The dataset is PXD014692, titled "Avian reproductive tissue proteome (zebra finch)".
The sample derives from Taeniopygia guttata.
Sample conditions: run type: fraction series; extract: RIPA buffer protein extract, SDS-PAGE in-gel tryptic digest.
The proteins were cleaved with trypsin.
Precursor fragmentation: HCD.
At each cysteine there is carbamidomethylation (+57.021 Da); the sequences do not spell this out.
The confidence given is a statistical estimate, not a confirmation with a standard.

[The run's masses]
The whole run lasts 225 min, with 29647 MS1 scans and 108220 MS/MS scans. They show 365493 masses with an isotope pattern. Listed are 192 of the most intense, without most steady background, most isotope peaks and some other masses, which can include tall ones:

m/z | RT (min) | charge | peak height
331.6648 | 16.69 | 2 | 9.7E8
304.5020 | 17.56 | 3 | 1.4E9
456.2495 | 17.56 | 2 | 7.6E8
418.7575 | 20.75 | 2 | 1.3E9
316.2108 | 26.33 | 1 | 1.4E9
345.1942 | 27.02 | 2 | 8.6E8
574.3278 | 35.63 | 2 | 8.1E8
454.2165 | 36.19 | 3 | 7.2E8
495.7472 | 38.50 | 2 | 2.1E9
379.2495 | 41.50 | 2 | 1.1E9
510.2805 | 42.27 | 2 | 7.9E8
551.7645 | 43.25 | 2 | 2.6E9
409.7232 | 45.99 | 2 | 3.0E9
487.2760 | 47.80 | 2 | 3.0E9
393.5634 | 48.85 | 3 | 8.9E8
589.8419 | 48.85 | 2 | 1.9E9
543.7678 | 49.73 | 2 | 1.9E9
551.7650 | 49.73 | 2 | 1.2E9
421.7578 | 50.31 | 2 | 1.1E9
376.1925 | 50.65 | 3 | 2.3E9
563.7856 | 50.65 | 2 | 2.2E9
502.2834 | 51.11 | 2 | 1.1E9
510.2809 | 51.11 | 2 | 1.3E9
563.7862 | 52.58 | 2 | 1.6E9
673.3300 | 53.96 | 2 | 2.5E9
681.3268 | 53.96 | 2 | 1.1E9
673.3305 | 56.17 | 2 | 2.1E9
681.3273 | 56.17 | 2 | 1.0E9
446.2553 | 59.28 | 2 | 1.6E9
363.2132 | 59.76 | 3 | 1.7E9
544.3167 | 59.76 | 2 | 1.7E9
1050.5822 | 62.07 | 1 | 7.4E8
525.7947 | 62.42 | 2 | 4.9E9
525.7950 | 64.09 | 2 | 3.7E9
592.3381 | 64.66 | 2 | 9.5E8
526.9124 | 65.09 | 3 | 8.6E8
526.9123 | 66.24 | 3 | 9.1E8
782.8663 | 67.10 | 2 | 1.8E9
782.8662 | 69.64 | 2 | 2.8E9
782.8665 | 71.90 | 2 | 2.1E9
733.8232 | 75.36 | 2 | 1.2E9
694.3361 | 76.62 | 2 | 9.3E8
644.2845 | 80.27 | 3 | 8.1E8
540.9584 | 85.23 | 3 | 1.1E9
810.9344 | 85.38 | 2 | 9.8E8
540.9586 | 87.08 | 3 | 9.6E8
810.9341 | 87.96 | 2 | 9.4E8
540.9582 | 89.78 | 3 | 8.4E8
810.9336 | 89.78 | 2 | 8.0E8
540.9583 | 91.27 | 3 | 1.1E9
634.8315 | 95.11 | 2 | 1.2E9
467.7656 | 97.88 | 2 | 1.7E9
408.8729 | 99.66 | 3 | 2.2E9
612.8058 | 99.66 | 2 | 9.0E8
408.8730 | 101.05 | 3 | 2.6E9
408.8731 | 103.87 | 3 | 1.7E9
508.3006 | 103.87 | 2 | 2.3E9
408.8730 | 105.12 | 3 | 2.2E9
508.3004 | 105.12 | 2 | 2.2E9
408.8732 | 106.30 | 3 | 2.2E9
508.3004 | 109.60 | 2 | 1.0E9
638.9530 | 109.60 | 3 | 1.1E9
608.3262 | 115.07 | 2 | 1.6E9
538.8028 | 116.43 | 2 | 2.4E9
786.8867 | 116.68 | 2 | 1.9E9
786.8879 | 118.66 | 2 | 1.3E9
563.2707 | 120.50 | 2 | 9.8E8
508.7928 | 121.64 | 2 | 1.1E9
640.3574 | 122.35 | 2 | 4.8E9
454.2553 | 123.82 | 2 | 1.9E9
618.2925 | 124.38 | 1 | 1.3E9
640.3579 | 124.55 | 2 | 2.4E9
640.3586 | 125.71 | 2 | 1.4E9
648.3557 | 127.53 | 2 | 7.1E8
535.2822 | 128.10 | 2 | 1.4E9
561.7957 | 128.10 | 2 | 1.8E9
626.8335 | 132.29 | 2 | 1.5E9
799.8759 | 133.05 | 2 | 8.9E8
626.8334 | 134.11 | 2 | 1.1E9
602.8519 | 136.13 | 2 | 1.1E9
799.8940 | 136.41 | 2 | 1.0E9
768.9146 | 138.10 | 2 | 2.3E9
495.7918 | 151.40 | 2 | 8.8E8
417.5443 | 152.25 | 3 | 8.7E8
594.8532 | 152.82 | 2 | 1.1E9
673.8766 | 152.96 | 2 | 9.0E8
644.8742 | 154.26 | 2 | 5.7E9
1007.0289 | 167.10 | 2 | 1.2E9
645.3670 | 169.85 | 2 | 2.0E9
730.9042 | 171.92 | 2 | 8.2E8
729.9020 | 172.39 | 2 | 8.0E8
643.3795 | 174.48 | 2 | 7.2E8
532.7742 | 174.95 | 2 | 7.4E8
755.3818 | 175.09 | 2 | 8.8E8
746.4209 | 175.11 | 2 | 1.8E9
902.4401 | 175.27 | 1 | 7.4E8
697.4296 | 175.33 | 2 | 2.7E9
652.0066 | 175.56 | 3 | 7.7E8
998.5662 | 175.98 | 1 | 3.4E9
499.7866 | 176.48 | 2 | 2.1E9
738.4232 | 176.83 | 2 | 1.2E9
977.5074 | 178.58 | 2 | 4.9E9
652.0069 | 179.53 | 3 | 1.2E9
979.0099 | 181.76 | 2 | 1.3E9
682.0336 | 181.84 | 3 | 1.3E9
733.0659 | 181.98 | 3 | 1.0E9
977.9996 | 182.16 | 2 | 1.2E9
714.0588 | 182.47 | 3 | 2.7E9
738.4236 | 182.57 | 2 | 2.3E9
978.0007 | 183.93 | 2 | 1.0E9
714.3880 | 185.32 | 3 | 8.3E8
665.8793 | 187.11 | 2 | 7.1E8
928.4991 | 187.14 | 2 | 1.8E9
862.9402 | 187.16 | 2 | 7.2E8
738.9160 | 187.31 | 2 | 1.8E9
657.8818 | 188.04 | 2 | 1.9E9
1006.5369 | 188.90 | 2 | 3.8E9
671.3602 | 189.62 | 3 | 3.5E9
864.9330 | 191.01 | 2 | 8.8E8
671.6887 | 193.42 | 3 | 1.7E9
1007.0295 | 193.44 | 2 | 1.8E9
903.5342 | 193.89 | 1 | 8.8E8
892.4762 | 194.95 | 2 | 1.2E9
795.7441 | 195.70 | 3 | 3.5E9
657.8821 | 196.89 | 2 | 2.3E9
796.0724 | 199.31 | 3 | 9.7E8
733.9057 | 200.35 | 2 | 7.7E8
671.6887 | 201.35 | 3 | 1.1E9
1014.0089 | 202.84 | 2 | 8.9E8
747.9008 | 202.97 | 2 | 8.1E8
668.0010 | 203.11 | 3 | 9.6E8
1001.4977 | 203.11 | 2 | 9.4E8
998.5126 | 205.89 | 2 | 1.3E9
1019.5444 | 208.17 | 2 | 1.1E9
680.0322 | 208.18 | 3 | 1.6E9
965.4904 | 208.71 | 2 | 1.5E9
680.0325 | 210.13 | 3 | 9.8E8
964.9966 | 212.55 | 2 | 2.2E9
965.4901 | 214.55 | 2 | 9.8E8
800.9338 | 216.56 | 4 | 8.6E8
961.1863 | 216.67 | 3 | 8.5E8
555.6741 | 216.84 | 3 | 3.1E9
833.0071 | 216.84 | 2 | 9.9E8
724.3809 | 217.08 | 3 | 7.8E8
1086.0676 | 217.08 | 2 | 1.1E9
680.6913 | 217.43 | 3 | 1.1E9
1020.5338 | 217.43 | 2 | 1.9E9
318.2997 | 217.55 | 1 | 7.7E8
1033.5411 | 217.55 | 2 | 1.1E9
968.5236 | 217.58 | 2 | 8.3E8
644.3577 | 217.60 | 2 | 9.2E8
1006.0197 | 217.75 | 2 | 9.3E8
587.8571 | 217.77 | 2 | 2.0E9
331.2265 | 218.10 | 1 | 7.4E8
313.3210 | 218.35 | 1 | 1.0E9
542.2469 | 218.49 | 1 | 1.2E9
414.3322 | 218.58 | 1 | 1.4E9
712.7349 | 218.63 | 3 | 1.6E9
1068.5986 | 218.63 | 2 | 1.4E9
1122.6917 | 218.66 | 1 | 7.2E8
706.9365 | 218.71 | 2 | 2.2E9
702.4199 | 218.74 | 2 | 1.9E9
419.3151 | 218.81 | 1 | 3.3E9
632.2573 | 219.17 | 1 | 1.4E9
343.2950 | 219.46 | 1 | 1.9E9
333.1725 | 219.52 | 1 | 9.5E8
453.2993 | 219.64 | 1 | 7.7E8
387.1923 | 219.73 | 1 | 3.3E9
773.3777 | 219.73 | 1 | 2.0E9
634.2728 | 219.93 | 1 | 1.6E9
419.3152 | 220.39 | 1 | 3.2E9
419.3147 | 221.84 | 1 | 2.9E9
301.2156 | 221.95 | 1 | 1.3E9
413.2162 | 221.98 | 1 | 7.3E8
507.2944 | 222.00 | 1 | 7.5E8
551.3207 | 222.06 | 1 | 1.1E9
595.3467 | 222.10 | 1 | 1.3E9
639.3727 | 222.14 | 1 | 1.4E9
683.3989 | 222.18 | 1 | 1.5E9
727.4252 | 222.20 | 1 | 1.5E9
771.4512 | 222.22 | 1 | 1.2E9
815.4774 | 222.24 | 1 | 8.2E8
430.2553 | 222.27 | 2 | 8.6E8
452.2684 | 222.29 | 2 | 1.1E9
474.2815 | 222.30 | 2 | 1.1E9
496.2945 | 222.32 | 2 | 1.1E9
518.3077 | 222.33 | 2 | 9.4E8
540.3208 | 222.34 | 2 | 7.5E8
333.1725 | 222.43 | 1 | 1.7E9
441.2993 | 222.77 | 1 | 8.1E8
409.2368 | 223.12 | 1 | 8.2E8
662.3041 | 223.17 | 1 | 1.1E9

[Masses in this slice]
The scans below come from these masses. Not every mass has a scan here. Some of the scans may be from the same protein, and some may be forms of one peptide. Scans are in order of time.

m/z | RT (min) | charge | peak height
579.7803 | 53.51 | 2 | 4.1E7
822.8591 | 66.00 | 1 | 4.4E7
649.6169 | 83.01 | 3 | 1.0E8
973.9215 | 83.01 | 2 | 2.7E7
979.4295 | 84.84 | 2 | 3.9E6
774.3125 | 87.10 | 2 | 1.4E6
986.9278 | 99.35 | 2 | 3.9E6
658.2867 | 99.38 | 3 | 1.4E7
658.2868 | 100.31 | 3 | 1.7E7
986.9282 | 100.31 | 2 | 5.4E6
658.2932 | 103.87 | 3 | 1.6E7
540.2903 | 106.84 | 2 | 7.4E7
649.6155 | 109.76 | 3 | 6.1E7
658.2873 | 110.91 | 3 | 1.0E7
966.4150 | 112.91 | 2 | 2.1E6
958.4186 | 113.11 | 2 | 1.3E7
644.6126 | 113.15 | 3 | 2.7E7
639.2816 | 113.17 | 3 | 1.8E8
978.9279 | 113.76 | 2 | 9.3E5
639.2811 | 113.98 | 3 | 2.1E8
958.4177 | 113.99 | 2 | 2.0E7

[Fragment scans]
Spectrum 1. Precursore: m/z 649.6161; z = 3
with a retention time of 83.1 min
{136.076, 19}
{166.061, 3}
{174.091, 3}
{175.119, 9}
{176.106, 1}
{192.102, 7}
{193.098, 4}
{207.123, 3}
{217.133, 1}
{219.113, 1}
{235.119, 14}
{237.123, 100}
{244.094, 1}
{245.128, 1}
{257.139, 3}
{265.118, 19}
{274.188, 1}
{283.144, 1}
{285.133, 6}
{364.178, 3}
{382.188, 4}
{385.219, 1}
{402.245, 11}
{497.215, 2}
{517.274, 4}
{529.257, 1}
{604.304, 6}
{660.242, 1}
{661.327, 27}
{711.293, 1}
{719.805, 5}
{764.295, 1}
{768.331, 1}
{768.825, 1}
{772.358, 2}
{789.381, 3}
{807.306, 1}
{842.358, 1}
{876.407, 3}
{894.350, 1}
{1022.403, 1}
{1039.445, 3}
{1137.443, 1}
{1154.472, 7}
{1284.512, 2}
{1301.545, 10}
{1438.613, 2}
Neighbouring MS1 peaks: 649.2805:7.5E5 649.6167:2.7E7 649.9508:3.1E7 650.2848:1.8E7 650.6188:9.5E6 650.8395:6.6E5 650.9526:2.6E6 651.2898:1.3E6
Candidate: TYFPHFDM(+31.99)SQGSDQVR
ID confidence: strong, 90%
From: Hemoglobin alpha, subunit D (HBAD, B5FXM1) (or a close relative)
Peaks accounted for:
{136.076, 19} imm. Y
{166.061, 3} n/a
{174.091, 3} n/a
{175.119, 9} y1
{176.106, 1} n/a
{192.102, 7} n/a
{193.098, 4} n/a
{207.123, 3} int. PH-CO
{217.133, 1} int. FP-CO
{219.113, 1} n/a
{235.119, 14} int. PH
{237.123, 100} a2
{244.094, 1} int. DQ
{245.128, 1} int. FP
{257.139, 3} int. HF-CO
{265.118, 19} b2
{274.188, 1} y2
{283.144, 1} n/a
{285.133, 6} int. HF
{364.178, 3} n/a
{382.188, 4} int. FPH
{385.219, 1} y3-NH3
{402.245, 11} y3
{497.215, 2} int. PHFD
{517.274, 4} y4
{529.257, 1} int. FPHF
{604.304, 6} y5
{660.242, 1} int. PHFDM(+31.99)
{661.327, 27} y6
{711.293, 1} y12-NH3++
{719.805, 5} y12++
{764.295, 1} b13-H2O++
{768.331, 1} y13++
{768.825, 1} n/a
{772.358, 2} y7-NH3
{789.381, 3} y7
{807.306, 1} n/a
{842.358, 1} n/a
{876.407, 3} n/a
{894.350, 1} n/a
{1022.403, 1} n/a
{1039.445, 3} y9
{1137.443, 1} y10-NH3
{1154.472, 7} y10
{1284.512, 2} y11-NH3
{1301.545, 10} y11
{1438.613, 2} y12

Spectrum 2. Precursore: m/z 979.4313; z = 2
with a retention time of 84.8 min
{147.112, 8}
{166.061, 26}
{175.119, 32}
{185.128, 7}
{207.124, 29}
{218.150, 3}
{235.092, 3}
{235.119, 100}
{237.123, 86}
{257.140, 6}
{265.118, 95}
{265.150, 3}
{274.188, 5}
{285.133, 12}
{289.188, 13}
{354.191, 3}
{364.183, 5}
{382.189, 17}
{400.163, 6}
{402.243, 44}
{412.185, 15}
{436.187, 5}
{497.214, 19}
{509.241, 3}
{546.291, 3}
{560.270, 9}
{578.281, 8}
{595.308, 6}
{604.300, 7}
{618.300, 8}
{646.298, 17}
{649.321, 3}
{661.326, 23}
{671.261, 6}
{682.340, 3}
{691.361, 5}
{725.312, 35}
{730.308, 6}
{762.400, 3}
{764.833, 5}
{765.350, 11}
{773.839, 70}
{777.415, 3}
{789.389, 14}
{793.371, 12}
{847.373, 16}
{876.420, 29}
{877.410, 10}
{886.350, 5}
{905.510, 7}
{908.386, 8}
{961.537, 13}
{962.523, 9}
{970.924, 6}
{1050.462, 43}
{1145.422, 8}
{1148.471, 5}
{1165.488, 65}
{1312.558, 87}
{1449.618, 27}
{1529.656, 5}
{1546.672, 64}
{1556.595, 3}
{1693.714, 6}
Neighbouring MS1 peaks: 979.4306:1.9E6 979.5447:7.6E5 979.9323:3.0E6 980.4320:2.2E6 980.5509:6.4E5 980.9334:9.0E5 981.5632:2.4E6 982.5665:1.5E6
Candidate: none found

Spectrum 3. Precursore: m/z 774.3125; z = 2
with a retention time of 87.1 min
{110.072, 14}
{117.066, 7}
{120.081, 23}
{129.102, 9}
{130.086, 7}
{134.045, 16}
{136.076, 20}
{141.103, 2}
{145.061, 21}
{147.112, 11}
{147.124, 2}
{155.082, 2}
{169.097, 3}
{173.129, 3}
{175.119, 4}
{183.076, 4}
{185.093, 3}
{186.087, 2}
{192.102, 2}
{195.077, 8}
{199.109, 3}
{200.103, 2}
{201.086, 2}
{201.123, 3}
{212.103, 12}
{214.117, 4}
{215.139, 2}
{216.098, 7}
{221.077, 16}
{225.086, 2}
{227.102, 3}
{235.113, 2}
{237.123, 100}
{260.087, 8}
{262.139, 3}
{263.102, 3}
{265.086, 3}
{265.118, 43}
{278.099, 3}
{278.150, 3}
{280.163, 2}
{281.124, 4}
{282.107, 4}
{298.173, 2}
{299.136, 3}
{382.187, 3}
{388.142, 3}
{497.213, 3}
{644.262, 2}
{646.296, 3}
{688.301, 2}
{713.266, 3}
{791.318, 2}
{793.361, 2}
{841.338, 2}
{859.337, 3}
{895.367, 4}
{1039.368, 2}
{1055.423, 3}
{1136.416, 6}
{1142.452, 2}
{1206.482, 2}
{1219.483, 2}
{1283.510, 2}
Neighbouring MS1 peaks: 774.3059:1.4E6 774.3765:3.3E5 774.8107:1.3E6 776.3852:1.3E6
Candidate: TYFPHFDM(+15.99)SQGSD
ID confidence: very strong, 99%
From: Hemoglobin alpha, subunit D (HBAD, B5FXM1) (or a close relative)
Peaks accounted for:
{110.072, 14} imm. H
{117.066, 7} int. GS-CO
{120.081, 23} imm. F
{129.102, 9} n/a
{130.086, 7} n/a
{134.045, 16} y1
{136.076, 20} imm. Y
{141.103, 2} n/a
{145.061, 21} int. GS
{147.112, 11} n/a
{147.124, 2} n/a
{155.082, 2} n/a
{169.097, 3} n/a
{173.129, 3} n/a
{175.119, 4} n/a
{183.076, 4} n/a
{185.093, 3} n/a
{186.087, 2} int. QG
{192.102, 2} n/a
{195.077, 8} n/a
{199.109, 3} n/a
{200.103, 2} n/a
{201.086, 2} n/a
{201.123, 3} n/a
{212.103, 12} n/a
{214.117, 4} n/a
{215.139, 2} n/a
{216.098, 7} int. SQ
{221.077, 16} y2
{225.086, 2} n/a
{227.102, 3} n/a
{235.113, 2} n/a
{237.123, 100} a2
{260.087, 8} y3-H2O
{262.139, 3} n/a
{263.102, 3} int. FD
{265.086, 3} n/a
{265.118, 43} b2
{278.099, 3} y3
{278.150, 3} n/a
{280.163, 2} n/a
{281.124, 4} n/a
{282.107, 4} n/a
{298.173, 2} n/a
{299.136, 3} n/a
{382.187, 3} int. FPH
{388.142, 3} y4-H2O
{497.213, 3} int. PHFD
{644.262, 2} n/a
{646.296, 3} b5
{688.301, 2} n/a
{713.266, 3} n/a
{791.318, 2} n/a
{793.361, 2} b6
{841.338, 2} n/a
{859.337, 3} n/a
{895.367, 4} n/a
{1039.368, 2} y9
{1055.423, 3} b8
{1136.416, 6} y10
{1142.452, 2} b9
{1206.482, 2} n/a
{1219.483, 2} n/a
{1283.510, 2} y11

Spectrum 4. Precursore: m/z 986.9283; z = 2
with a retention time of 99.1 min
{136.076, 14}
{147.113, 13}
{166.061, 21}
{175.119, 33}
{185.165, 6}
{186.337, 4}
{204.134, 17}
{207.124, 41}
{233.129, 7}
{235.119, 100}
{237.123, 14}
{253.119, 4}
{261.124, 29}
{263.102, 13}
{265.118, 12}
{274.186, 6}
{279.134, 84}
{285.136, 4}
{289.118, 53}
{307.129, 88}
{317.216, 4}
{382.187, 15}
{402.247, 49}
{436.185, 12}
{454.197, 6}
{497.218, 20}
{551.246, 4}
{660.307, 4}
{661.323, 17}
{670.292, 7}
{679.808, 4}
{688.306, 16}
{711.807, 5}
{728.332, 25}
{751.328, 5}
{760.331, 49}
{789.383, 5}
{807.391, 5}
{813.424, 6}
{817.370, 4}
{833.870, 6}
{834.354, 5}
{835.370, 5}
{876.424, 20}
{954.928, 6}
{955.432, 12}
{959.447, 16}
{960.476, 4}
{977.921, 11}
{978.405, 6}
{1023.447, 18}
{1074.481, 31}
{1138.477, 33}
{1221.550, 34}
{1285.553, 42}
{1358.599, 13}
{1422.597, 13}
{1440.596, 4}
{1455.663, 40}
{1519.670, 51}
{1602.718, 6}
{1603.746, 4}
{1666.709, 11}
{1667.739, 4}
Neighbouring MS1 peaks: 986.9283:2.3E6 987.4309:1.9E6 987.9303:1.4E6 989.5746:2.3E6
Relative to scan 1, the neutral mass is about 26.02 Da heavier. Shared peaks include that scan's y1, y2, y3, y6 and y7.
Candidate: (+42.01)-TYFPHFDM(+15.99)SQGSDQVR
ID confidence: strong, 85%
From: Hemoglobin alpha, subunit D (HBAD, B5FXM1) (or a close relative)
Peaks accounted for:
{136.076, 14} imm. Y
{147.113, 13} n/a
{166.061, 21} n/a
{175.119, 33} y1
{185.165, 6} n/a
{186.337, 4} n/a
{204.134, 17} n/a
{207.124, 41} int. PH-CO
{233.129, 7} n/a
{235.119, 100} int. PH
{237.123, 14} n/a
{253.119, 4} n/a
{261.124, 29} n/a
{263.102, 13} int. FD
{265.118, 12} n/a
{274.186, 6} y2
{279.134, 84} a2
{285.136, 4} int. HF
{289.118, 53} b2-H2O
{307.129, 88} b2
{317.216, 4} n/a
{382.187, 15} int. FPH
{402.247, 49} y3
{436.185, 12} b3-H2O
{454.197, 6} b3
{497.218, 20} n/a
{551.246, 4} b4
{660.307, 4} n/a
{661.323, 17} y6
{670.292, 7} b5-H2O
{679.808, 4} y12-CH4SO++
{688.306, 16} b5
{711.807, 5} y12++
{728.332, 25} y13-CH4SO++
{751.328, 5} y13-H2O++
{760.331, 49} y13++
{789.383, 5} y7
{807.391, 5} n/a
{813.424, 6} n/a
{817.370, 4} b6-H2O
{833.870, 6} y14++
{834.354, 5} n/a
{835.370, 5} b6
{876.424, 20} y8
{954.928, 6} precursor-CH4SO++
{955.432, 12} precursor-CH4SO++ isotope
{959.447, 16} y9-CH4SO
{960.476, 4} n/a
{977.921, 11} precursor-H2O++
{978.405, 6} precursor-NH3++
{1023.447, 18} y9
{1074.481, 31} y10-CH4SO
{1138.477, 33} y10
{1221.550, 34} y11-CH4SO
{1285.553, 42} y11
{1358.599, 13} y12-CH4SO
{1422.597, 13} y12
{1440.596, 4} n/a
{1455.663, 40} y13-CH4SO
{1519.670, 51} y13
{1602.718, 6} y14-CH4SO
{1603.746, 4} n/a
{1666.709, 11} y14
{1667.739, 4} n/a

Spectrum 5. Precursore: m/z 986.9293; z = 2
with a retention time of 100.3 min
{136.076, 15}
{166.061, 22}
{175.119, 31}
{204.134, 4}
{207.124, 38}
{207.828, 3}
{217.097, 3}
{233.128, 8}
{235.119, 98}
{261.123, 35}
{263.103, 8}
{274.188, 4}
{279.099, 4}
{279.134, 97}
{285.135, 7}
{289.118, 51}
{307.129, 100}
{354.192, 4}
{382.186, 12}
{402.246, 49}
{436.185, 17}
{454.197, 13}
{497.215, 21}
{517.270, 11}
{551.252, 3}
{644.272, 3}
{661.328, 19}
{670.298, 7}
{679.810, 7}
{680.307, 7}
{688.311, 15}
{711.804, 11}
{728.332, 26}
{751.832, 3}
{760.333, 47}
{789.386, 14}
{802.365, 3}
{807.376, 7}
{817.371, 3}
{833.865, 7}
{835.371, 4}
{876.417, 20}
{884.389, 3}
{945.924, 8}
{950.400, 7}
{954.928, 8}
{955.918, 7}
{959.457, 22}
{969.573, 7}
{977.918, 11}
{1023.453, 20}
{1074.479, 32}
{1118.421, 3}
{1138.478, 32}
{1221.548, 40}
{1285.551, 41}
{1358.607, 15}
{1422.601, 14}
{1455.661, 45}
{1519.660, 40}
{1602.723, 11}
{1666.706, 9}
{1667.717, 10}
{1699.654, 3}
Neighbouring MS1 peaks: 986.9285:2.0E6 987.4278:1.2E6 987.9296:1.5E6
Same precursor as scan 4. Shared peaks include that scan's y10, y11, y12, y12++, y13, y13++, y14 and y14++.
Candidate: (+42.01)-TYFPHFDM(+15.99)SQGSDQVR
ID confidence: strong, 85%
From: Hemoglobin alpha, subunit D (HBAD, B5FXM1) (or a close relative)
Peaks accounted for:
{136.076, 15} imm. Y
{166.061, 22} n/a
{175.119, 31} y1
{204.134, 4} n/a
{207.124, 38} int. PH-CO
{207.828, 3} n/a
{217.097, 3} n/a
{233.128, 8} n/a
{235.119, 98} int. PH
{261.123, 35} n/a
{263.103, 8} int. FD
{274.188, 4} y2
{279.099, 4} n/a
{279.134, 97} a2
{285.135, 7} int. HF
{289.118, 51} b2-H2O
{307.129, 100} b2
{354.192, 4} n/a
{382.186, 12} int. FPH
{402.246, 49} y3
{436.185, 17} b3-H2O
{454.197, 13} b3
{497.215, 21} int. PHFD
{517.270, 11} y4
{551.252, 3} b4
{644.272, 3} n/a
{661.328, 19} y6
{670.298, 7} b5-H2O
{679.810, 7} y12-CH4SO++
{680.307, 7} y12-CH4SO++ isotope
{688.311, 15} b5
{711.804, 11} y12++
{728.332, 26} y13-CH4SO++
{751.832, 3} y13-NH3++
{760.333, 47} y13++
{789.386, 14} y7
{802.365, 3} n/a
{807.376, 7} n/a
{817.371, 3} b6-H2O
{833.865, 7} y14++
{835.371, 4} b6
{876.417, 20} y8
{884.389, 3} n/a
{945.924, 8} n/a
{950.400, 7} b7
{954.928, 8} precursor-CH4SO++
{955.918, 7} n/a
{959.457, 22} y9-CH4SO
{969.573, 7} n/a
{977.918, 11} precursor-H2O++
{1023.453, 20} y9
{1074.479, 32} y10-CH4SO
{1118.421, 3} n/a
{1138.478, 32} y10
{1221.548, 40} y11-CH4SO
{1285.551, 41} y11
{1358.607, 15} y12-CH4SO
{1422.601, 14} y12
{1455.661, 45} y13-CH4SO
{1519.660, 40} y13
{1602.723, 11} y14-CH4SO
{1666.706, 9} y14
{1667.717, 10} y14 isotope
{1699.654, 3} b14

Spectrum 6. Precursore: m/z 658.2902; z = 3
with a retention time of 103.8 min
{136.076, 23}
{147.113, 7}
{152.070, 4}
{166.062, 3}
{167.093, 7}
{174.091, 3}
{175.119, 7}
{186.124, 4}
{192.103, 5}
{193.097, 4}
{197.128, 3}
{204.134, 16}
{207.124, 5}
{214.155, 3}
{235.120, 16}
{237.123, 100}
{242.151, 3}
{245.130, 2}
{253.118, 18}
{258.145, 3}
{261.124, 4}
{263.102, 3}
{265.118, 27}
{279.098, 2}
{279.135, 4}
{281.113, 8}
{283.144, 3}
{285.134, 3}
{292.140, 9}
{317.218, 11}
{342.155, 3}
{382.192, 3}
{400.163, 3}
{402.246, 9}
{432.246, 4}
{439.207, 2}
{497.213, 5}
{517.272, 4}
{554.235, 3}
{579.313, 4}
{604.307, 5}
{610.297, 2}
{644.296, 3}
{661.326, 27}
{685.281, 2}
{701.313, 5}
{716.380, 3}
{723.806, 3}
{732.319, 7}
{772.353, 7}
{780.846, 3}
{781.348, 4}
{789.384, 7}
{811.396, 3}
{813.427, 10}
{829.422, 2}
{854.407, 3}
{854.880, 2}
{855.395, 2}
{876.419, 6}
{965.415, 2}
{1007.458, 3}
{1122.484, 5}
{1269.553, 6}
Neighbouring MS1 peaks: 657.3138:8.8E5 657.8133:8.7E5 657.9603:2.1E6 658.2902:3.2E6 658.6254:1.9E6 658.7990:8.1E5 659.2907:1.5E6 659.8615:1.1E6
Candidate: no peptide assigned

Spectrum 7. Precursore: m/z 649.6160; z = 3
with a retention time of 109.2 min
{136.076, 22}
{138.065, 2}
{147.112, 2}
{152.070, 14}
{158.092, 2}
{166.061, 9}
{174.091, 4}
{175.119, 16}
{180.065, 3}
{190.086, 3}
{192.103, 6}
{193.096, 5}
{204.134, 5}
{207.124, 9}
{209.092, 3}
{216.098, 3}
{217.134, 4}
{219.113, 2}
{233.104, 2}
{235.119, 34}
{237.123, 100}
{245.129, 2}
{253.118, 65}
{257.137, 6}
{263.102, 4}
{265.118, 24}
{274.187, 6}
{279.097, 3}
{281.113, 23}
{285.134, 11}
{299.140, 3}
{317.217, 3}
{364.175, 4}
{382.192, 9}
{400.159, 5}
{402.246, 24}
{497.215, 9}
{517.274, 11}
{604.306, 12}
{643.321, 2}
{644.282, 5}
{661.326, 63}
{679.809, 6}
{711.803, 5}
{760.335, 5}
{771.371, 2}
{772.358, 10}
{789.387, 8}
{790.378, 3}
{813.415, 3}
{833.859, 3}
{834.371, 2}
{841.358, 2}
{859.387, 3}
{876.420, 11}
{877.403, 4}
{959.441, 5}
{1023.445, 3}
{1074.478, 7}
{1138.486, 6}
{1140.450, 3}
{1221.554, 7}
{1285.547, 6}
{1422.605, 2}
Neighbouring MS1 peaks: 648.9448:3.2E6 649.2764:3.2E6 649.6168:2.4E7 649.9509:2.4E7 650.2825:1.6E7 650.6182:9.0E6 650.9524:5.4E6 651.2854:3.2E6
Candidate: no confident match

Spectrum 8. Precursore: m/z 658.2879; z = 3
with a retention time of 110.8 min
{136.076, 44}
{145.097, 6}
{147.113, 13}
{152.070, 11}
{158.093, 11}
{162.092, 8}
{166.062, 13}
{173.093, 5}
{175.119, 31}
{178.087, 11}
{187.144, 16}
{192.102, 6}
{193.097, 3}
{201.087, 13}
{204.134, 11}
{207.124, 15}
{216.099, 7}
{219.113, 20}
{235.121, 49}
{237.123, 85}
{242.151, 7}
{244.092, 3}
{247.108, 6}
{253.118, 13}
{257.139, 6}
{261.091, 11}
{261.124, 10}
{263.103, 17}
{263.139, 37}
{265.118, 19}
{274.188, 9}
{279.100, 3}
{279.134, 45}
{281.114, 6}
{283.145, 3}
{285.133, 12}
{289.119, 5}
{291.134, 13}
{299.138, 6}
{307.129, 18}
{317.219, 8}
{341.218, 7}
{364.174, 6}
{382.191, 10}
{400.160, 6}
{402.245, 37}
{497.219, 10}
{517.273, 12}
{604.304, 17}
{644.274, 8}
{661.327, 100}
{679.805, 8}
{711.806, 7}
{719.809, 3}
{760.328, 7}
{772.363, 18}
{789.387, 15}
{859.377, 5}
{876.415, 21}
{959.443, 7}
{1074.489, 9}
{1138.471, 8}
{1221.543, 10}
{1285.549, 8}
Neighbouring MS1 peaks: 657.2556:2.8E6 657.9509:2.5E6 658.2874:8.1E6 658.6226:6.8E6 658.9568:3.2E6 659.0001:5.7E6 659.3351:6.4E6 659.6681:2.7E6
Same neutral mass as scan 4, at another charge, but 12 min later. Shared peaks include that scan's y3, y6, y7, y8, y10, y11, y12++ and y13++.
Candidate: (+42.01)-TYFPHFDM(+15.99)SQGSDQVR
ID confidence: strong, 85%
From: Hemoglobin alpha, subunit D (HBAD, B5FXM1) (or a close relative)
Peaks accounted for:
{136.076, 44} imm. Y
{145.097, 6} n/a
{147.113, 13} n/a
{152.070, 11} n/a
{158.093, 11} y1-NH3
{162.092, 8} n/a
{166.062, 13} n/a
{173.093, 5} n/a
{175.119, 31} y1
{178.087, 11} n/a
{187.144, 16} n/a
{192.102, 6} n/a
{193.097, 3} n/a
{201.087, 13} n/a
{204.134, 11} n/a
{207.124, 15} int. PH-CO
{216.099, 7} int. SQ
{219.113, 20} n/a
{235.121, 49} int. PH
{237.123, 85} n/a
{242.151, 7} n/a
{244.092, 3} int. DQ
{247.108, 6} n/a
{253.118, 13} n/a
{257.139, 6} int. HF-CO
{261.091, 11} n/a
{261.124, 10} n/a
{263.103, 17} int. FD
{263.139, 37} n/a
{265.118, 19} n/a
{274.188, 9} y2
{279.100, 3} n/a
{279.134, 45} a2
{281.114, 6} n/a
{283.145, 3} n/a
{285.133, 12} int. HF
{289.119, 5} b2-H2O
{291.134, 13} n/a
{299.138, 6} n/a
{307.129, 18} b2
{317.219, 8} n/a
{341.218, 7} n/a
{364.174, 6} n/a
{382.191, 10} n/a
{400.160, 6} int. HFD
{402.245, 37} y3
{497.219, 10} n/a
{517.273, 12} y4
{604.304, 17} y5
{644.274, 8} n/a
{661.327, 100} y6
{679.805, 8} y12-CH4SO++
{711.806, 7} y12++
{719.809, 3} n/a
{760.328, 7} y13++
{772.363, 18} y7-NH3
{789.387, 15} y7
{859.377, 5} n/a
{876.415, 21} y8
{959.443, 7} n/a
{1074.489, 9} n/a
{1138.471, 8} y10
{1221.543, 10} y11-CH4SO
{1285.549, 8} y11

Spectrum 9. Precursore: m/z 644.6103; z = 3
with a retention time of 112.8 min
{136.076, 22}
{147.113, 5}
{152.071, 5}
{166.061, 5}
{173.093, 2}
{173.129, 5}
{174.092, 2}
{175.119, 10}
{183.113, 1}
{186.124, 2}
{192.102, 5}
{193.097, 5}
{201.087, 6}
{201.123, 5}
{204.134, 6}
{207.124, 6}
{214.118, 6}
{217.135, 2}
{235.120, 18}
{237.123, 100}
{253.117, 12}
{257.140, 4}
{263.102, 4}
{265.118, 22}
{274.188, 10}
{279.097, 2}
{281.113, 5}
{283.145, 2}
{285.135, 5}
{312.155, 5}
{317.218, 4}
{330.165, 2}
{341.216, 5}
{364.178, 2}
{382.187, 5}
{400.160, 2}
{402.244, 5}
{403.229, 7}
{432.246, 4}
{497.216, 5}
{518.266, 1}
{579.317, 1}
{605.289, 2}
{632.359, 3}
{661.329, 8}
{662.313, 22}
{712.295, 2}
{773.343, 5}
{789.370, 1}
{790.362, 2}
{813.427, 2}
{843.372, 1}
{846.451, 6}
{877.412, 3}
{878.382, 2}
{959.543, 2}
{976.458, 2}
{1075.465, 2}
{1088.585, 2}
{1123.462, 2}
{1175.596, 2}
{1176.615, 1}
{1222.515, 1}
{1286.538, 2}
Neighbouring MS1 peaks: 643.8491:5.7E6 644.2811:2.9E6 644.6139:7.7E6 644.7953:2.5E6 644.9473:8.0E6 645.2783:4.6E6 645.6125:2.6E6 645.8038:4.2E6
Against scan 3, the neutral mass is about 384.20 Da heavier. Recurring here: that scan's b2. Shifted by that mass: scan 3's y2 to 605.289 (y5 here), y3 to 662.313 (y6 here).
Candidate: TYFPHFDM(+15.99)SQGSDQ(+0.98)VR
ID confidence: strong, 95%
From: Hemoglobin alpha, subunit D (HBAD, B5FXM1) (or a close relative)
Peaks accounted for:
{136.076, 22} imm. Y
{147.113, 5} n/a
{152.071, 5} n/a
{166.061, 5} n/a
{173.093, 2} n/a
{173.129, 5} n/a
{174.092, 2} n/a
{175.119, 10} y1
{183.113, 1} n/a
{186.124, 2} n/a
{192.102, 5} n/a
{193.097, 5} n/a
{201.087, 6} n/a
{201.123, 5} n/a
{204.134, 6} n/a
{207.124, 6} int. PH-CO
{214.118, 6} n/a
{217.135, 2} n/a
{235.120, 18} int. PH
{237.123, 100} a2
{253.117, 12} n/a
{257.140, 4} int. HF-CO
{263.102, 4} int. FD
{265.118, 22} b2
{274.188, 10} y2
{279.097, 2} n/a
{281.113, 5} n/a
{283.145, 2} n/a
{285.135, 5} int. HF
{312.155, 5} n/a
{317.218, 4} n/a
{330.165, 2} n/a
{341.216, 5} n/a
{364.178, 2} n/a
{382.187, 5} int. FPH
{400.160, 2} int. HFD
{402.244, 5} n/a
{403.229, 7} y3
{432.246, 4} n/a
{497.216, 5} int. PHFD
{518.266, 1} y4
{579.317, 1} n/a
{605.289, 2} y5
{632.359, 3} n/a
{661.329, 8} n/a
{662.313, 22} y6
{712.295, 2} y12++
{773.343, 5} y7-NH3
{789.370, 1} n/a
{790.362, 2} y7
{813.427, 2} n/a
{843.372, 1} n/a
{846.451, 6} n/a
{877.412, 3} y8
{878.382, 2} n/a
{959.543, 2} n/a
{976.458, 2} n/a
{1075.465, 2} y10-CH4SO
{1088.585, 2} n/a
{1123.462, 2} n/a
{1175.596, 2} n/a
{1176.615, 1} n/a
{1222.515, 1} n/a
{1286.538, 2} y11

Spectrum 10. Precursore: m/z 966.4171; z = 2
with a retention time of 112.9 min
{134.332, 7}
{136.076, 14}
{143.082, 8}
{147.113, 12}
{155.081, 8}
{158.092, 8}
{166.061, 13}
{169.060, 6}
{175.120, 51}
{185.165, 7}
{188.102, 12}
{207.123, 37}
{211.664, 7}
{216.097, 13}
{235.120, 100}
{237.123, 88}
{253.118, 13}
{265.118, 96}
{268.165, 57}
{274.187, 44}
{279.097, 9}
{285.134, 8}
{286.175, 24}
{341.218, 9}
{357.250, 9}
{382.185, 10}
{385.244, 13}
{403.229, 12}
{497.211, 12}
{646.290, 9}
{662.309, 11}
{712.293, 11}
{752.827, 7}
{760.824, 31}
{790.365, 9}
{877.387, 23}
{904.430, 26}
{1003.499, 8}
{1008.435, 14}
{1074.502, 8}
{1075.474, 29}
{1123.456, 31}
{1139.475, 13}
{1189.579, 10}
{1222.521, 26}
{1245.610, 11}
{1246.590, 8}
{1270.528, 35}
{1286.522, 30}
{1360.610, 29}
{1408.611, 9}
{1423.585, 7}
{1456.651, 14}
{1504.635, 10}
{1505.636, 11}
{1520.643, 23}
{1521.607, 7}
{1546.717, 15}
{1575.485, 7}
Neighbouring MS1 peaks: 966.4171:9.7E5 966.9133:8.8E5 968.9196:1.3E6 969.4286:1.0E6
The same neutral mass as scan 9, at another charge and at about the same time. Recurring here: scan 9's b2, y1, y2, y3, y6, y7, y11 and y12++.
Candidate: TYFPHFDM(+15.99)SQGSDQ(+0.98)VR
ID confidence: weak, 55%
Other contenders: TYFPH(+15.99)FDMSQGSDQ(+0.98)VR [weak, 40%]
From: Hemoglobin alpha, subunit D (HBAD, B5FXM1) (or a close relative)
Peaks accounted for (best match):
{134.332, 7} n/a
{136.076, 14} imm. Y
{143.082, 8} n/a
{147.113, 12} n/a
{155.081, 8} n/a
{158.092, 8} y1-NH3
{166.061, 13} n/a
{169.060, 6} n/a
{175.120, 51} y1
{185.165, 7} n/a
{188.102, 12} int. SQ-CO
{207.123, 37} int. PH-CO
{211.664, 7} n/a
{216.097, 13} int. SQ
{235.120, 100} int. PH
{237.123, 88} a2
{253.118, 13} n/a
{265.118, 96} b2
{268.165, 57} n/a
{274.187, 44} y2
{279.097, 9} n/a
{285.134, 8} int. HF
{286.175, 24} n/a
{341.218, 9} n/a
{357.250, 9} n/a
{382.185, 10} int. FPH
{385.244, 13} n/a
{403.229, 12} y3
{497.211, 12} int. PHFD
{646.290, 9} b5
{662.309, 11} y6
{712.293, 11} y12++
{752.827, 7} n/a
{760.824, 31} y13++
{790.365, 9} y7
{877.387, 23} y8
{904.430, 26} n/a
{1003.499, 8} n/a
{1008.435, 14} n/a
{1074.502, 8} n/a
{1075.474, 29} n/a
{1123.456, 31} n/a
{1139.475, 13} y10
{1189.579, 10} n/a
{1222.521, 26} n/a
{1245.610, 11} n/a
{1246.590, 8} n/a
{1270.528, 35} b10
{1286.522, 30} y11
{1360.610, 29} n/a
{1408.611, 9} n/a
{1423.585, 7} y12
{1456.651, 14} y13-CH4SO
{1504.635, 10} n/a
{1505.636, 11} n/a
{1520.643, 23} y13
{1521.607, 7} n/a
{1546.717, 15} n/a
{1575.485, 7} n/a

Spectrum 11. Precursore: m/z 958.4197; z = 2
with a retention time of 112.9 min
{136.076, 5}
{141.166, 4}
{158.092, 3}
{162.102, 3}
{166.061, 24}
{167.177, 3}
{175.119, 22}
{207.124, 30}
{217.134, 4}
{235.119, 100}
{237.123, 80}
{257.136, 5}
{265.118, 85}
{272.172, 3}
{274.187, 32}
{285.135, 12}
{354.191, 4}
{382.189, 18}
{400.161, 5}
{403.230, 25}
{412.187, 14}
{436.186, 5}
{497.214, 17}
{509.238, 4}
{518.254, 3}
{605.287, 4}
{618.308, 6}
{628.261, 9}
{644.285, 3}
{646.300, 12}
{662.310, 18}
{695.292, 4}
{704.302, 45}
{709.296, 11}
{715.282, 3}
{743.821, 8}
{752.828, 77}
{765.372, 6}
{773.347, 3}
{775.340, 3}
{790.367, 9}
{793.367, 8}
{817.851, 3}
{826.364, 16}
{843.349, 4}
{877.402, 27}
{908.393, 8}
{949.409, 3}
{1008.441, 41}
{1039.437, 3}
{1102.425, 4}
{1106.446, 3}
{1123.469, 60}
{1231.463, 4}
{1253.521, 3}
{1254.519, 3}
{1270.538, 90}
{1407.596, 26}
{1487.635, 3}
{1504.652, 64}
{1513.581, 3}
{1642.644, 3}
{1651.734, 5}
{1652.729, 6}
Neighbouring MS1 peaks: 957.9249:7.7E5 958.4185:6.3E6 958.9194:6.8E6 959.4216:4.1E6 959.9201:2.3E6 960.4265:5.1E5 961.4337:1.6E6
Against scan 9, the neutral mass is about 15.98 Da lighter. The peaks in common include scan 9's y1, y2, y3, y4, y5, y6, y7 and y8. Moved by the same mass, divided by the ion's charge: scan 9's y11 to 1270.538, y12++ to 704.302.
Candidate: TYFPHFDMSQGSDQ(+0.98)VR
ID confidence: very strong, 99%
From: Hemoglobin alpha, subunit D (HBAD, B5FXM1) (or a close relative)
Peaks accounted for:
{136.076, 5} imm. Y
{141.166, 4} n/a
{158.092, 3} y1-NH3
{162.102, 3} n/a
{166.061, 24} n/a
{167.177, 3} n/a
{175.119, 22} y1
{207.124, 30} int. PH-CO
{217.134, 4} n/a
{235.119, 100} int. PH
{237.123, 80} a2
{257.136, 5} n/a
{265.118, 85} b2
{272.172, 3} n/a
{274.187, 32} y2
{285.135, 12} int. HF
{354.191, 4} n/a
{382.189, 18} int. FPH
{400.161, 5} int. HFD
{403.230, 25} y3
{412.187, 14} b3
{436.186, 5} n/a
{497.214, 17} int. PHFD
{509.238, 4} b4
{518.254, 3} y4
{605.287, 4} y5
{618.308, 6} a5
{628.261, 9} n/a
{644.285, 3} n/a
{646.300, 12} b5
{662.310, 18} y6
{695.292, 4} y12-H2O++
{704.302, 45} y12++
{709.296, 11} n/a
{715.282, 3} int. PHFDMS
{743.821, 8} y13-H2O++
{752.828, 77} y13++
{765.372, 6} a6
{773.347, 3} y7-NH3
{775.340, 3} n/a
{790.367, 9} y7
{793.367, 8} b6
{817.851, 3} y14-NH3++
{826.364, 16} y14++
{843.349, 4} n/a
{877.402, 27} y8
{908.393, 8} b7
{949.409, 3} precursor-H2O++
{1008.441, 41} y9
{1039.437, 3} b8
{1102.425, 4} n/a
{1106.446, 3} y10-NH3
{1123.469, 60} y10
{1231.463, 4} n/a
{1253.521, 3} y11-NH3
{1254.519, 3} b10
{1270.538, 90} y11
{1407.596, 26} y12
{1487.635, 3} n/a
{1504.652, 64} y13
{1513.581, 3} n/a
{1642.644, 3} b14
{1651.734, 5} n/a
{1652.729, 6} n/a

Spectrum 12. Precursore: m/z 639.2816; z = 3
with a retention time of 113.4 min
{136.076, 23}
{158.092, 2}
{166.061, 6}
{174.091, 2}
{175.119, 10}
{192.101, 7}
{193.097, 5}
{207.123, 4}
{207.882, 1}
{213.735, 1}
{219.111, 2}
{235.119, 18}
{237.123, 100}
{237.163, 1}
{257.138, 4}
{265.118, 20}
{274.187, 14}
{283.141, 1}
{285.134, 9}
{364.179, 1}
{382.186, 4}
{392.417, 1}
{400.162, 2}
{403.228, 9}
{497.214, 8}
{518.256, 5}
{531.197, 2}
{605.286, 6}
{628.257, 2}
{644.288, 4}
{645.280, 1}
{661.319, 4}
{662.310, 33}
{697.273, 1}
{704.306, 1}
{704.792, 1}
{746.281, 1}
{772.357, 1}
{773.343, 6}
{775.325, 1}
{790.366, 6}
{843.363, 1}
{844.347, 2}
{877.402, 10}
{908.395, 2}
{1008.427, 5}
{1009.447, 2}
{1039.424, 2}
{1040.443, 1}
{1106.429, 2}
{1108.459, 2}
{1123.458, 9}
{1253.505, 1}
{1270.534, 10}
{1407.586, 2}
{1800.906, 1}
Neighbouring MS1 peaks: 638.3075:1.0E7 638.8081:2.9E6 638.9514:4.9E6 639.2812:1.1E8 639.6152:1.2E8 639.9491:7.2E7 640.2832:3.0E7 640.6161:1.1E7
Same neutral mass as scan 11, at another charge and at about the same time. Shared peaks include scan 11's y6, y7, y8, y9, y10, y11, y12 and y12++.
Candidate: TYFPHFDMSQGSDQ(+0.98)VR
ID confidence: very strong, 99%
From: Hemoglobin alpha, subunit D (HBAD, B5FXM1) (or a close relative)
Peaks accounted for:
{136.076, 23} imm. Y
{158.092, 2} y1-NH3
{166.061, 6} n/a
{174.091, 2} n/a
{175.119, 10} y1
{192.101, 7} n/a
{193.097, 5} n/a
{207.123, 4} int. PH-CO
{207.882, 1} n/a
{213.735, 1} n/a
{219.111, 2} n/a
{235.119, 18} int. PH
{237.123, 100} a2
{237.163, 1} n/a
{257.138, 4} int. HF-CO
{265.118, 20} b2
{274.187, 14} y2
{283.141, 1} n/a
{285.134, 9} int. HF
{364.179, 1} n/a
{382.186, 4} int. FPH
{392.417, 1} n/a
{400.162, 2} int. HFD
{403.228, 9} y3
{497.214, 8} int. PHFD
{518.256, 5} y4
{531.197, 2} n/a
{605.286, 6} y5
{628.257, 2} int. PHFDM
{644.288, 4} y6-H2O
{645.280, 1} y6-NH3
{661.319, 4} n/a
{662.310, 33} y6
{697.273, 1} n/a
{704.306, 1} y12++
{704.792, 1} n/a
{746.281, 1} n/a
{772.357, 1} y7-H2O
{773.343, 6} y7-NH3
{775.325, 1} n/a
{790.366, 6} y7
{843.363, 1} n/a
{844.347, 2} n/a
{877.402, 10} y8
{908.395, 2} b7
{1008.427, 5} y9
{1009.447, 2} n/a
{1039.424, 2} b8
{1040.443, 1} n/a
{1106.429, 2} y10-NH3
{1108.459, 2} b9-H2O
{1123.458, 9} y10
{1253.505, 1} y11-NH3
{1270.534, 10} y11
{1407.586, 2} y12
{1800.906, 1} n/a

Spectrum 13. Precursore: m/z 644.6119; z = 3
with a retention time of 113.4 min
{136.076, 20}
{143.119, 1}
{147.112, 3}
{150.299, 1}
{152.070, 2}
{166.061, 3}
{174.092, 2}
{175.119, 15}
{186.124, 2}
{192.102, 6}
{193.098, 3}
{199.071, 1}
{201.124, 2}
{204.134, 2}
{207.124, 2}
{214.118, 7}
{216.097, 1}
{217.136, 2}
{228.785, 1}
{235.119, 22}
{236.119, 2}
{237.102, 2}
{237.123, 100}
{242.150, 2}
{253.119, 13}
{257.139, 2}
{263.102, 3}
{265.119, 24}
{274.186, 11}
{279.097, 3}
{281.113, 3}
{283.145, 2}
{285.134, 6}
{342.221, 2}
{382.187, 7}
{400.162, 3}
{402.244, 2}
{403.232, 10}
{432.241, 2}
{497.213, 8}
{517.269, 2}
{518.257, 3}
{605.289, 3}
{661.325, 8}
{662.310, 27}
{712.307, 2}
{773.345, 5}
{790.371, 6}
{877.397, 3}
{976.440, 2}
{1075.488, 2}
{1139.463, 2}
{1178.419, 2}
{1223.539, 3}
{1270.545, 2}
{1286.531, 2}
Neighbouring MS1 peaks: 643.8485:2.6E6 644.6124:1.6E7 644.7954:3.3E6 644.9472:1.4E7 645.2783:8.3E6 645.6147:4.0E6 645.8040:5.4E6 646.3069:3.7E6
Same precursor as scan 9. Shared peaks include scan 9's y3, y4, y5, y6, y7, y8, y11 and y12++.
Candidate: TYFPHFDM(+15.99)SQGSDQ(+0.98)VR
ID confidence: very strong, 98%
From: Hemoglobin alpha, subunit D (HBAD, B5FXM1) (or a close relative)
Peaks accounted for:
{136.076, 20} imm. Y
{143.119, 1} n/a
{147.112, 3} n/a
{150.299, 1} n/a
{152.070, 2} n/a
{166.061, 3} n/a
{174.092, 2} n/a
{175.119, 15} y1
{186.124, 2} n/a
{192.102, 6} n/a
{193.098, 3} n/a
{199.071, 1} n/a
{201.124, 2} n/a
{204.134, 2} n/a
{207.124, 2} int. PH-CO
{214.118, 7} n/a
{216.097, 1} int. SQ
{217.136, 2} n/a
{228.785, 1} n/a
{235.119, 22} int. PH
{236.119, 2} n/a
{237.102, 2} n/a
{237.123, 100} a2
{242.150, 2} n/a
{253.119, 13} n/a
{257.139, 2} int. HF-CO
{263.102, 3} int. FD
{265.119, 24} b2
{274.186, 11} y2
{279.097, 3} n/a
{281.113, 3} n/a
{283.145, 2} n/a
{285.134, 6} int. HF
{342.221, 2} n/a
{382.187, 7} int. FPH
{400.162, 3} int. HFD
{402.244, 2} n/a
{403.232, 10} y3
{432.241, 2} n/a
{497.213, 8} int. PHFD
{517.269, 2} n/a
{518.257, 3} y4
{605.289, 3} y5
{661.325, 8} n/a
{662.310, 27} y6
{712.307, 2} y12++
{773.345, 5} y7-NH3
{790.371, 6} y7
{877.397, 3} y8
{976.440, 2} n/a
{1075.488, 2} n/a
{1139.463, 2} y10
{1178.419, 2} n/a
{1223.539, 3} n/a
{1270.545, 2} n/a
{1286.531, 2} y11

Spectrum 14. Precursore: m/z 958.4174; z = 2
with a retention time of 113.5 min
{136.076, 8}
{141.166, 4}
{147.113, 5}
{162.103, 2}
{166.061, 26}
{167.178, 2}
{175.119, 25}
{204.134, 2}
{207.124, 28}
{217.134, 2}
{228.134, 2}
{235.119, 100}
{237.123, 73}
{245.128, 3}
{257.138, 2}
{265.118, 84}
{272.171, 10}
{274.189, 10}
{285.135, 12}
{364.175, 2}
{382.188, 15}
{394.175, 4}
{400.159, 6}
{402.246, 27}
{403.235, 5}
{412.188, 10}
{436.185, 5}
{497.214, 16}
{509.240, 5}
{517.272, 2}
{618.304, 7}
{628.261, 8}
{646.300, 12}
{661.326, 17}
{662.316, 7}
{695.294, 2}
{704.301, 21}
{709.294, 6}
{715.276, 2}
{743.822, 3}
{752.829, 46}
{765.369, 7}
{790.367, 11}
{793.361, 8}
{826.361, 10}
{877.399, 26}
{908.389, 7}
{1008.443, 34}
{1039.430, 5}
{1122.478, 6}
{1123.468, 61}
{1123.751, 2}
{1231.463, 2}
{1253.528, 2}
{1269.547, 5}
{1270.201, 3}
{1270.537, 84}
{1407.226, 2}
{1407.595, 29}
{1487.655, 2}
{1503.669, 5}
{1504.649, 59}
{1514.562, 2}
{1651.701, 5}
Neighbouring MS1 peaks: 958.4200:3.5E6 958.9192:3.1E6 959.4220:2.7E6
The same neutral mass as scan 12, at another charge and at about the same time. A modification may sit on another residue here, which would move the fragments between the two sites. The peaks in common include scan 12's y2, y7, y8, y9, y10, y11, y12 and y12++.
Candidate: TYFPHFDMSQ(+0.98)GSDQVR
ID confidence: very strong, 99%
From: Hemoglobin alpha, subunit D (HBAD, B5FXM1) (or a close relative)
Peaks accounted for:
{136.076, 8} imm. Y
{141.166, 4} n/a
{147.113, 5} n/a
{162.103, 2} n/a
{166.061, 26} n/a
{167.178, 2} n/a
{175.119, 25} y1
{204.134, 2} n/a
{207.124, 28} int. PH-CO
{217.134, 2} int. FP-CO
{228.134, 2} int. QV
{235.119, 100} int. PH
{237.123, 73} a2
{245.128, 3} int. FP
{257.138, 2} int. HF-CO
{265.118, 84} b2
{272.171, 10} n/a
{274.189, 10} y2
{285.135, 12} int. HF
{364.175, 2} n/a
{382.188, 15} int. FPH
{394.175, 4} b3-H2O
{400.159, 6} int. HFD
{402.246, 27} y3
{403.235, 5} n/a
{412.188, 10} b3
{436.185, 5} n/a
{497.214, 16} int. PHFD
{509.240, 5} b4
{517.272, 2} y4
{618.304, 7} a5
{628.261, 8} b10++
{646.300, 12} b5
{661.326, 17} y6
{662.316, 7} n/a
{695.294, 2} y12-H2O++
{704.301, 21} y12++
{709.294, 6} n/a
{715.276, 2} n/a
{743.822, 3} y13-H2O++
{752.829, 46} y13++
{765.369, 7} a6
{790.367, 11} y7
{793.361, 8} b6
{826.361, 10} y14++
{877.399, 26} y8
{908.389, 7} b7
{1008.443, 34} y9
{1039.430, 5} b8
{1122.478, 6} n/a
{1123.468, 61} y10
{1123.751, 2} n/a
{1231.463, 2} n/a
{1253.528, 2} n/a
{1269.547, 5} n/a
{1270.201, 3} n/a
{1270.537, 84} y11
{1407.226, 2} n/a
{1407.595, 29} y12
{1487.655, 2} n/a
{1503.669, 5} n/a
{1504.649, 59} y13
{1514.562, 2} n/a
{1651.701, 5} y14

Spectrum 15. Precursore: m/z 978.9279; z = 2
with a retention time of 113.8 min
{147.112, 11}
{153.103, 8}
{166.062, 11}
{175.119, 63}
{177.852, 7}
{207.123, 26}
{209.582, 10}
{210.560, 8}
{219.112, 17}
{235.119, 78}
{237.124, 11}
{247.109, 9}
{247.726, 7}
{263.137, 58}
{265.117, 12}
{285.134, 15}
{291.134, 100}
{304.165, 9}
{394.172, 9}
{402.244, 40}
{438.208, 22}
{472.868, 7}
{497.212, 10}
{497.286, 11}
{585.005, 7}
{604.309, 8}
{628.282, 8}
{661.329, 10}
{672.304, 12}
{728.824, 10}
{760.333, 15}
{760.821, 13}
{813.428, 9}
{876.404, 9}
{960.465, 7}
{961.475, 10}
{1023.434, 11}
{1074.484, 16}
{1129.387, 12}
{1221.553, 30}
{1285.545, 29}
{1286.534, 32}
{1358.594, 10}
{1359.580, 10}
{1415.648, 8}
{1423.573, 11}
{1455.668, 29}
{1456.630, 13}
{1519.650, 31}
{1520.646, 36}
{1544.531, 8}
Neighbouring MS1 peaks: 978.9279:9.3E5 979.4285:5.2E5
Compared with scan 8, the neutral mass is about 16.00 Da lighter. Shared peaks include scan 8's y1, y3, y5, y6, y8, y11 and y13++. Shifted by that mass: scan 8's b2 to 291.134.
Candidate: (+26.02)-TYFPHFDM(+15.99)SQGSDQVR
ID confidence: moderate, 80%
From: Hemoglobin alpha, subunit D (HBAD, B5FXM1) (or a close relative), if the peptide is right
Peaks accounted for:
{147.112, 11} n/a
{153.103, 8} n/a
{166.062, 11} n/a
{175.119, 63} y1
{177.852, 7} n/a
{207.123, 26} int. PH-CO
{209.582, 10} n/a
{210.560, 8} n/a
{219.112, 17} n/a
{235.119, 78} int. PH
{237.124, 11} n/a
{247.109, 9} n/a
{247.726, 7} n/a
{263.137, 58} a2
{265.117, 12} n/a
{285.134, 15} int. HF
{291.134, 100} b2
{304.165, 9} n/a
{394.172, 9} n/a
{402.244, 40} y3
{438.208, 22} b3
{472.868, 7} n/a
{497.212, 10} int. PHFD
{497.286, 11} n/a
{585.005, 7} n/a
{604.309, 8} y5
{628.282, 8} n/a
{661.329, 10} y6
{672.304, 12} b5
{728.824, 10} n/a
{760.333, 15} y13++
{760.821, 13} n/a
{813.428, 9} n/a
{876.404, 9} y8
{960.465, 7} n/a
{961.475, 10} n/a
{1023.434, 11} y9
{1074.484, 16} y10-CH4SO
{1129.387, 12} n/a
{1221.553, 30} y11-CH4SO
{1285.545, 29} y11
{1286.534, 32} n/a
{1358.594, 10} n/a
{1359.580, 10} n/a
{1415.648, 8} n/a
{1423.573, 11} b12-NH3
{1455.668, 29} y13-CH4SO
{1456.630, 13} n/a
{1519.650, 31} y13
{1520.646, 36} y13 isotope
{1544.531, 8} n/a

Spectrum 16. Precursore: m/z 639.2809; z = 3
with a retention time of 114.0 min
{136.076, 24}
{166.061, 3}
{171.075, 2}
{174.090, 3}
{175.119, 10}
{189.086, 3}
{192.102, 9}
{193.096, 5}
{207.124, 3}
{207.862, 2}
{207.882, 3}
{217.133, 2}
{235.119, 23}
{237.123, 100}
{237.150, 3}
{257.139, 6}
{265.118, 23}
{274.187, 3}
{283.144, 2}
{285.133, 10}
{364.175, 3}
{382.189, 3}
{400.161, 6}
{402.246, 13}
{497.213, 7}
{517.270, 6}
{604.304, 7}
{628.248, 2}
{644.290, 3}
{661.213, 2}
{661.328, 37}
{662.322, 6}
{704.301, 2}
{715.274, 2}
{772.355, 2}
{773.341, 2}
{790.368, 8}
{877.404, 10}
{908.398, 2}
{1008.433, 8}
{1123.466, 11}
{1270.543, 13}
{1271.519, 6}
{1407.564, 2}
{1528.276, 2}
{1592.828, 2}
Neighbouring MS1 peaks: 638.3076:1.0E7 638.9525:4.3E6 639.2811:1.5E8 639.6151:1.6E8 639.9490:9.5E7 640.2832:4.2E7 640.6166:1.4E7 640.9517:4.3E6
Same neutral mass as scan 14, in a different charge state and at about the same time. The peaks in common include scan 14's y4, y6, y7, y8, y9, y10, y11 and y12++.
Candidate: TYFPHFDMSQ(+0.98)GSDQVR
ID confidence: very strong, 99%
From: Hemoglobin alpha, subunit D (HBAD, B5FXM1) (or a close relative)
Peaks accounted for:
{136.076, 24} imm. Y
{166.061, 3} n/a
{171.075, 2} n/a
{174.090, 3} n/a
{175.119, 10} y1
{189.086, 3} n/a
{192.102, 9} n/a
{193.096, 5} n/a
{207.124, 3} int. PH-CO
{207.862, 2} n/a
{207.882, 3} n/a
{217.133, 2} n/a
{235.119, 23} int. PH
{237.123, 100} a2
{237.150, 3} n/a
{257.139, 6} int. HF-CO
{265.118, 23} b2
{274.187, 3} y2
{283.144, 2} n/a
{285.133, 10} int. HF
{364.175, 3} n/a
{382.189, 3} int. FPH
{400.161, 6} int. HFD
{402.246, 13} y3
{497.213, 7} int. PHFD
{517.270, 6} y4
{604.304, 7} y5
{628.248, 2} b10++
{644.290, 3} y6-NH3
{661.213, 2} n/a
{661.328, 37} y6
{662.322, 6} n/a
{704.301, 2} y12++
{715.274, 2} n/a
{772.355, 2} y7-H2O
{773.341, 2} y7-NH3
{790.368, 8} y7
{877.404, 10} y8
{908.398, 2} b7
{1008.433, 8} y9
{1123.466, 11} y10
{1270.543, 13} y11
{1271.519, 6} n/a
{1407.564, 2} n/a
{1528.276, 2} n/a
{1592.828, 2} n/a

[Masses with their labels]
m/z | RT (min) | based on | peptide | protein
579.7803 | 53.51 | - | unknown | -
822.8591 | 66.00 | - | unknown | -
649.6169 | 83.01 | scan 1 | TYFPHFDM(+31.99)SQGSDQVR | HBAD (or a close relative)
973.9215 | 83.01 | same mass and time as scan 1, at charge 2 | TYFPHFDM(+31.99)SQGSDQVR | HBAD (or a close relative)
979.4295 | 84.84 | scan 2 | unknown | -
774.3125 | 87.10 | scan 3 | TYFPHFDM(+15.99)SQGSD | HBAD (or a close relative)
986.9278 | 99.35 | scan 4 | (+42.01)-TYFPHFDM(+15.99)SQGSDQVR | HBAD (or a close relative)
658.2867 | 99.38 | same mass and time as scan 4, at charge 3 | (+42.01)-TYFPHFDM(+15.99)SQGSDQVR | HBAD (or a close relative)
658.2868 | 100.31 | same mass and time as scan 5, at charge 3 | (+42.01)-TYFPHFDM(+15.99)SQGSDQVR | HBAD (or a close relative)
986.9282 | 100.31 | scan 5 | (+42.01)-TYFPHFDM(+15.99)SQGSDQVR | HBAD (or a close relative)
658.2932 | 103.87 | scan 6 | unknown | -
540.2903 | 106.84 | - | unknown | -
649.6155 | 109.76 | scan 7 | unknown | -
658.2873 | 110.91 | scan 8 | (+42.01)-TYFPHFDM(+15.99)SQGSDQVR | HBAD (or a close relative)
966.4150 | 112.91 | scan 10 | TYFPHFDM(+15.99)SQGSDQ(+0.98)VR (site uncertain) | HBAD (or a close relative)
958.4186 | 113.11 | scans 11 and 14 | TYFPHFDMSQGSDQ(+0.98)VR | HBAD (or a close relative)
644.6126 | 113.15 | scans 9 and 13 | TYFPHFDM(+15.99)SQGSDQ(+0.98)VR | HBAD (or a close relative)
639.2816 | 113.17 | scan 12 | TYFPHFDMSQGSDQ(+0.98)VR | HBAD (or a close relative)
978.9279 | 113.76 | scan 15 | (+26.02)-TYFPHFDM(+15.99)SQGSDQVR (uncertain) | HBAD (or a close relative), if the peptide is right
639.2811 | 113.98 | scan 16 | TYFPHFDMSQ(+0.98)GSDQVR | HBAD (or a close relative)
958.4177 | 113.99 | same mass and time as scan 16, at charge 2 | TYFPHFDMSQ(+0.98)GSDQVR | HBAD (or a close relative)

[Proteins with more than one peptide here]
- Scans 1, 3, 4, 5, 8, 9, 10, 11, 12, 13, 14 and 16: 2 peptides of Hemoglobin alpha, subunit D (HBAD, B5FXM1). These scans cover residues 41-56 of its 141 residues. Scan 15 may belong here too.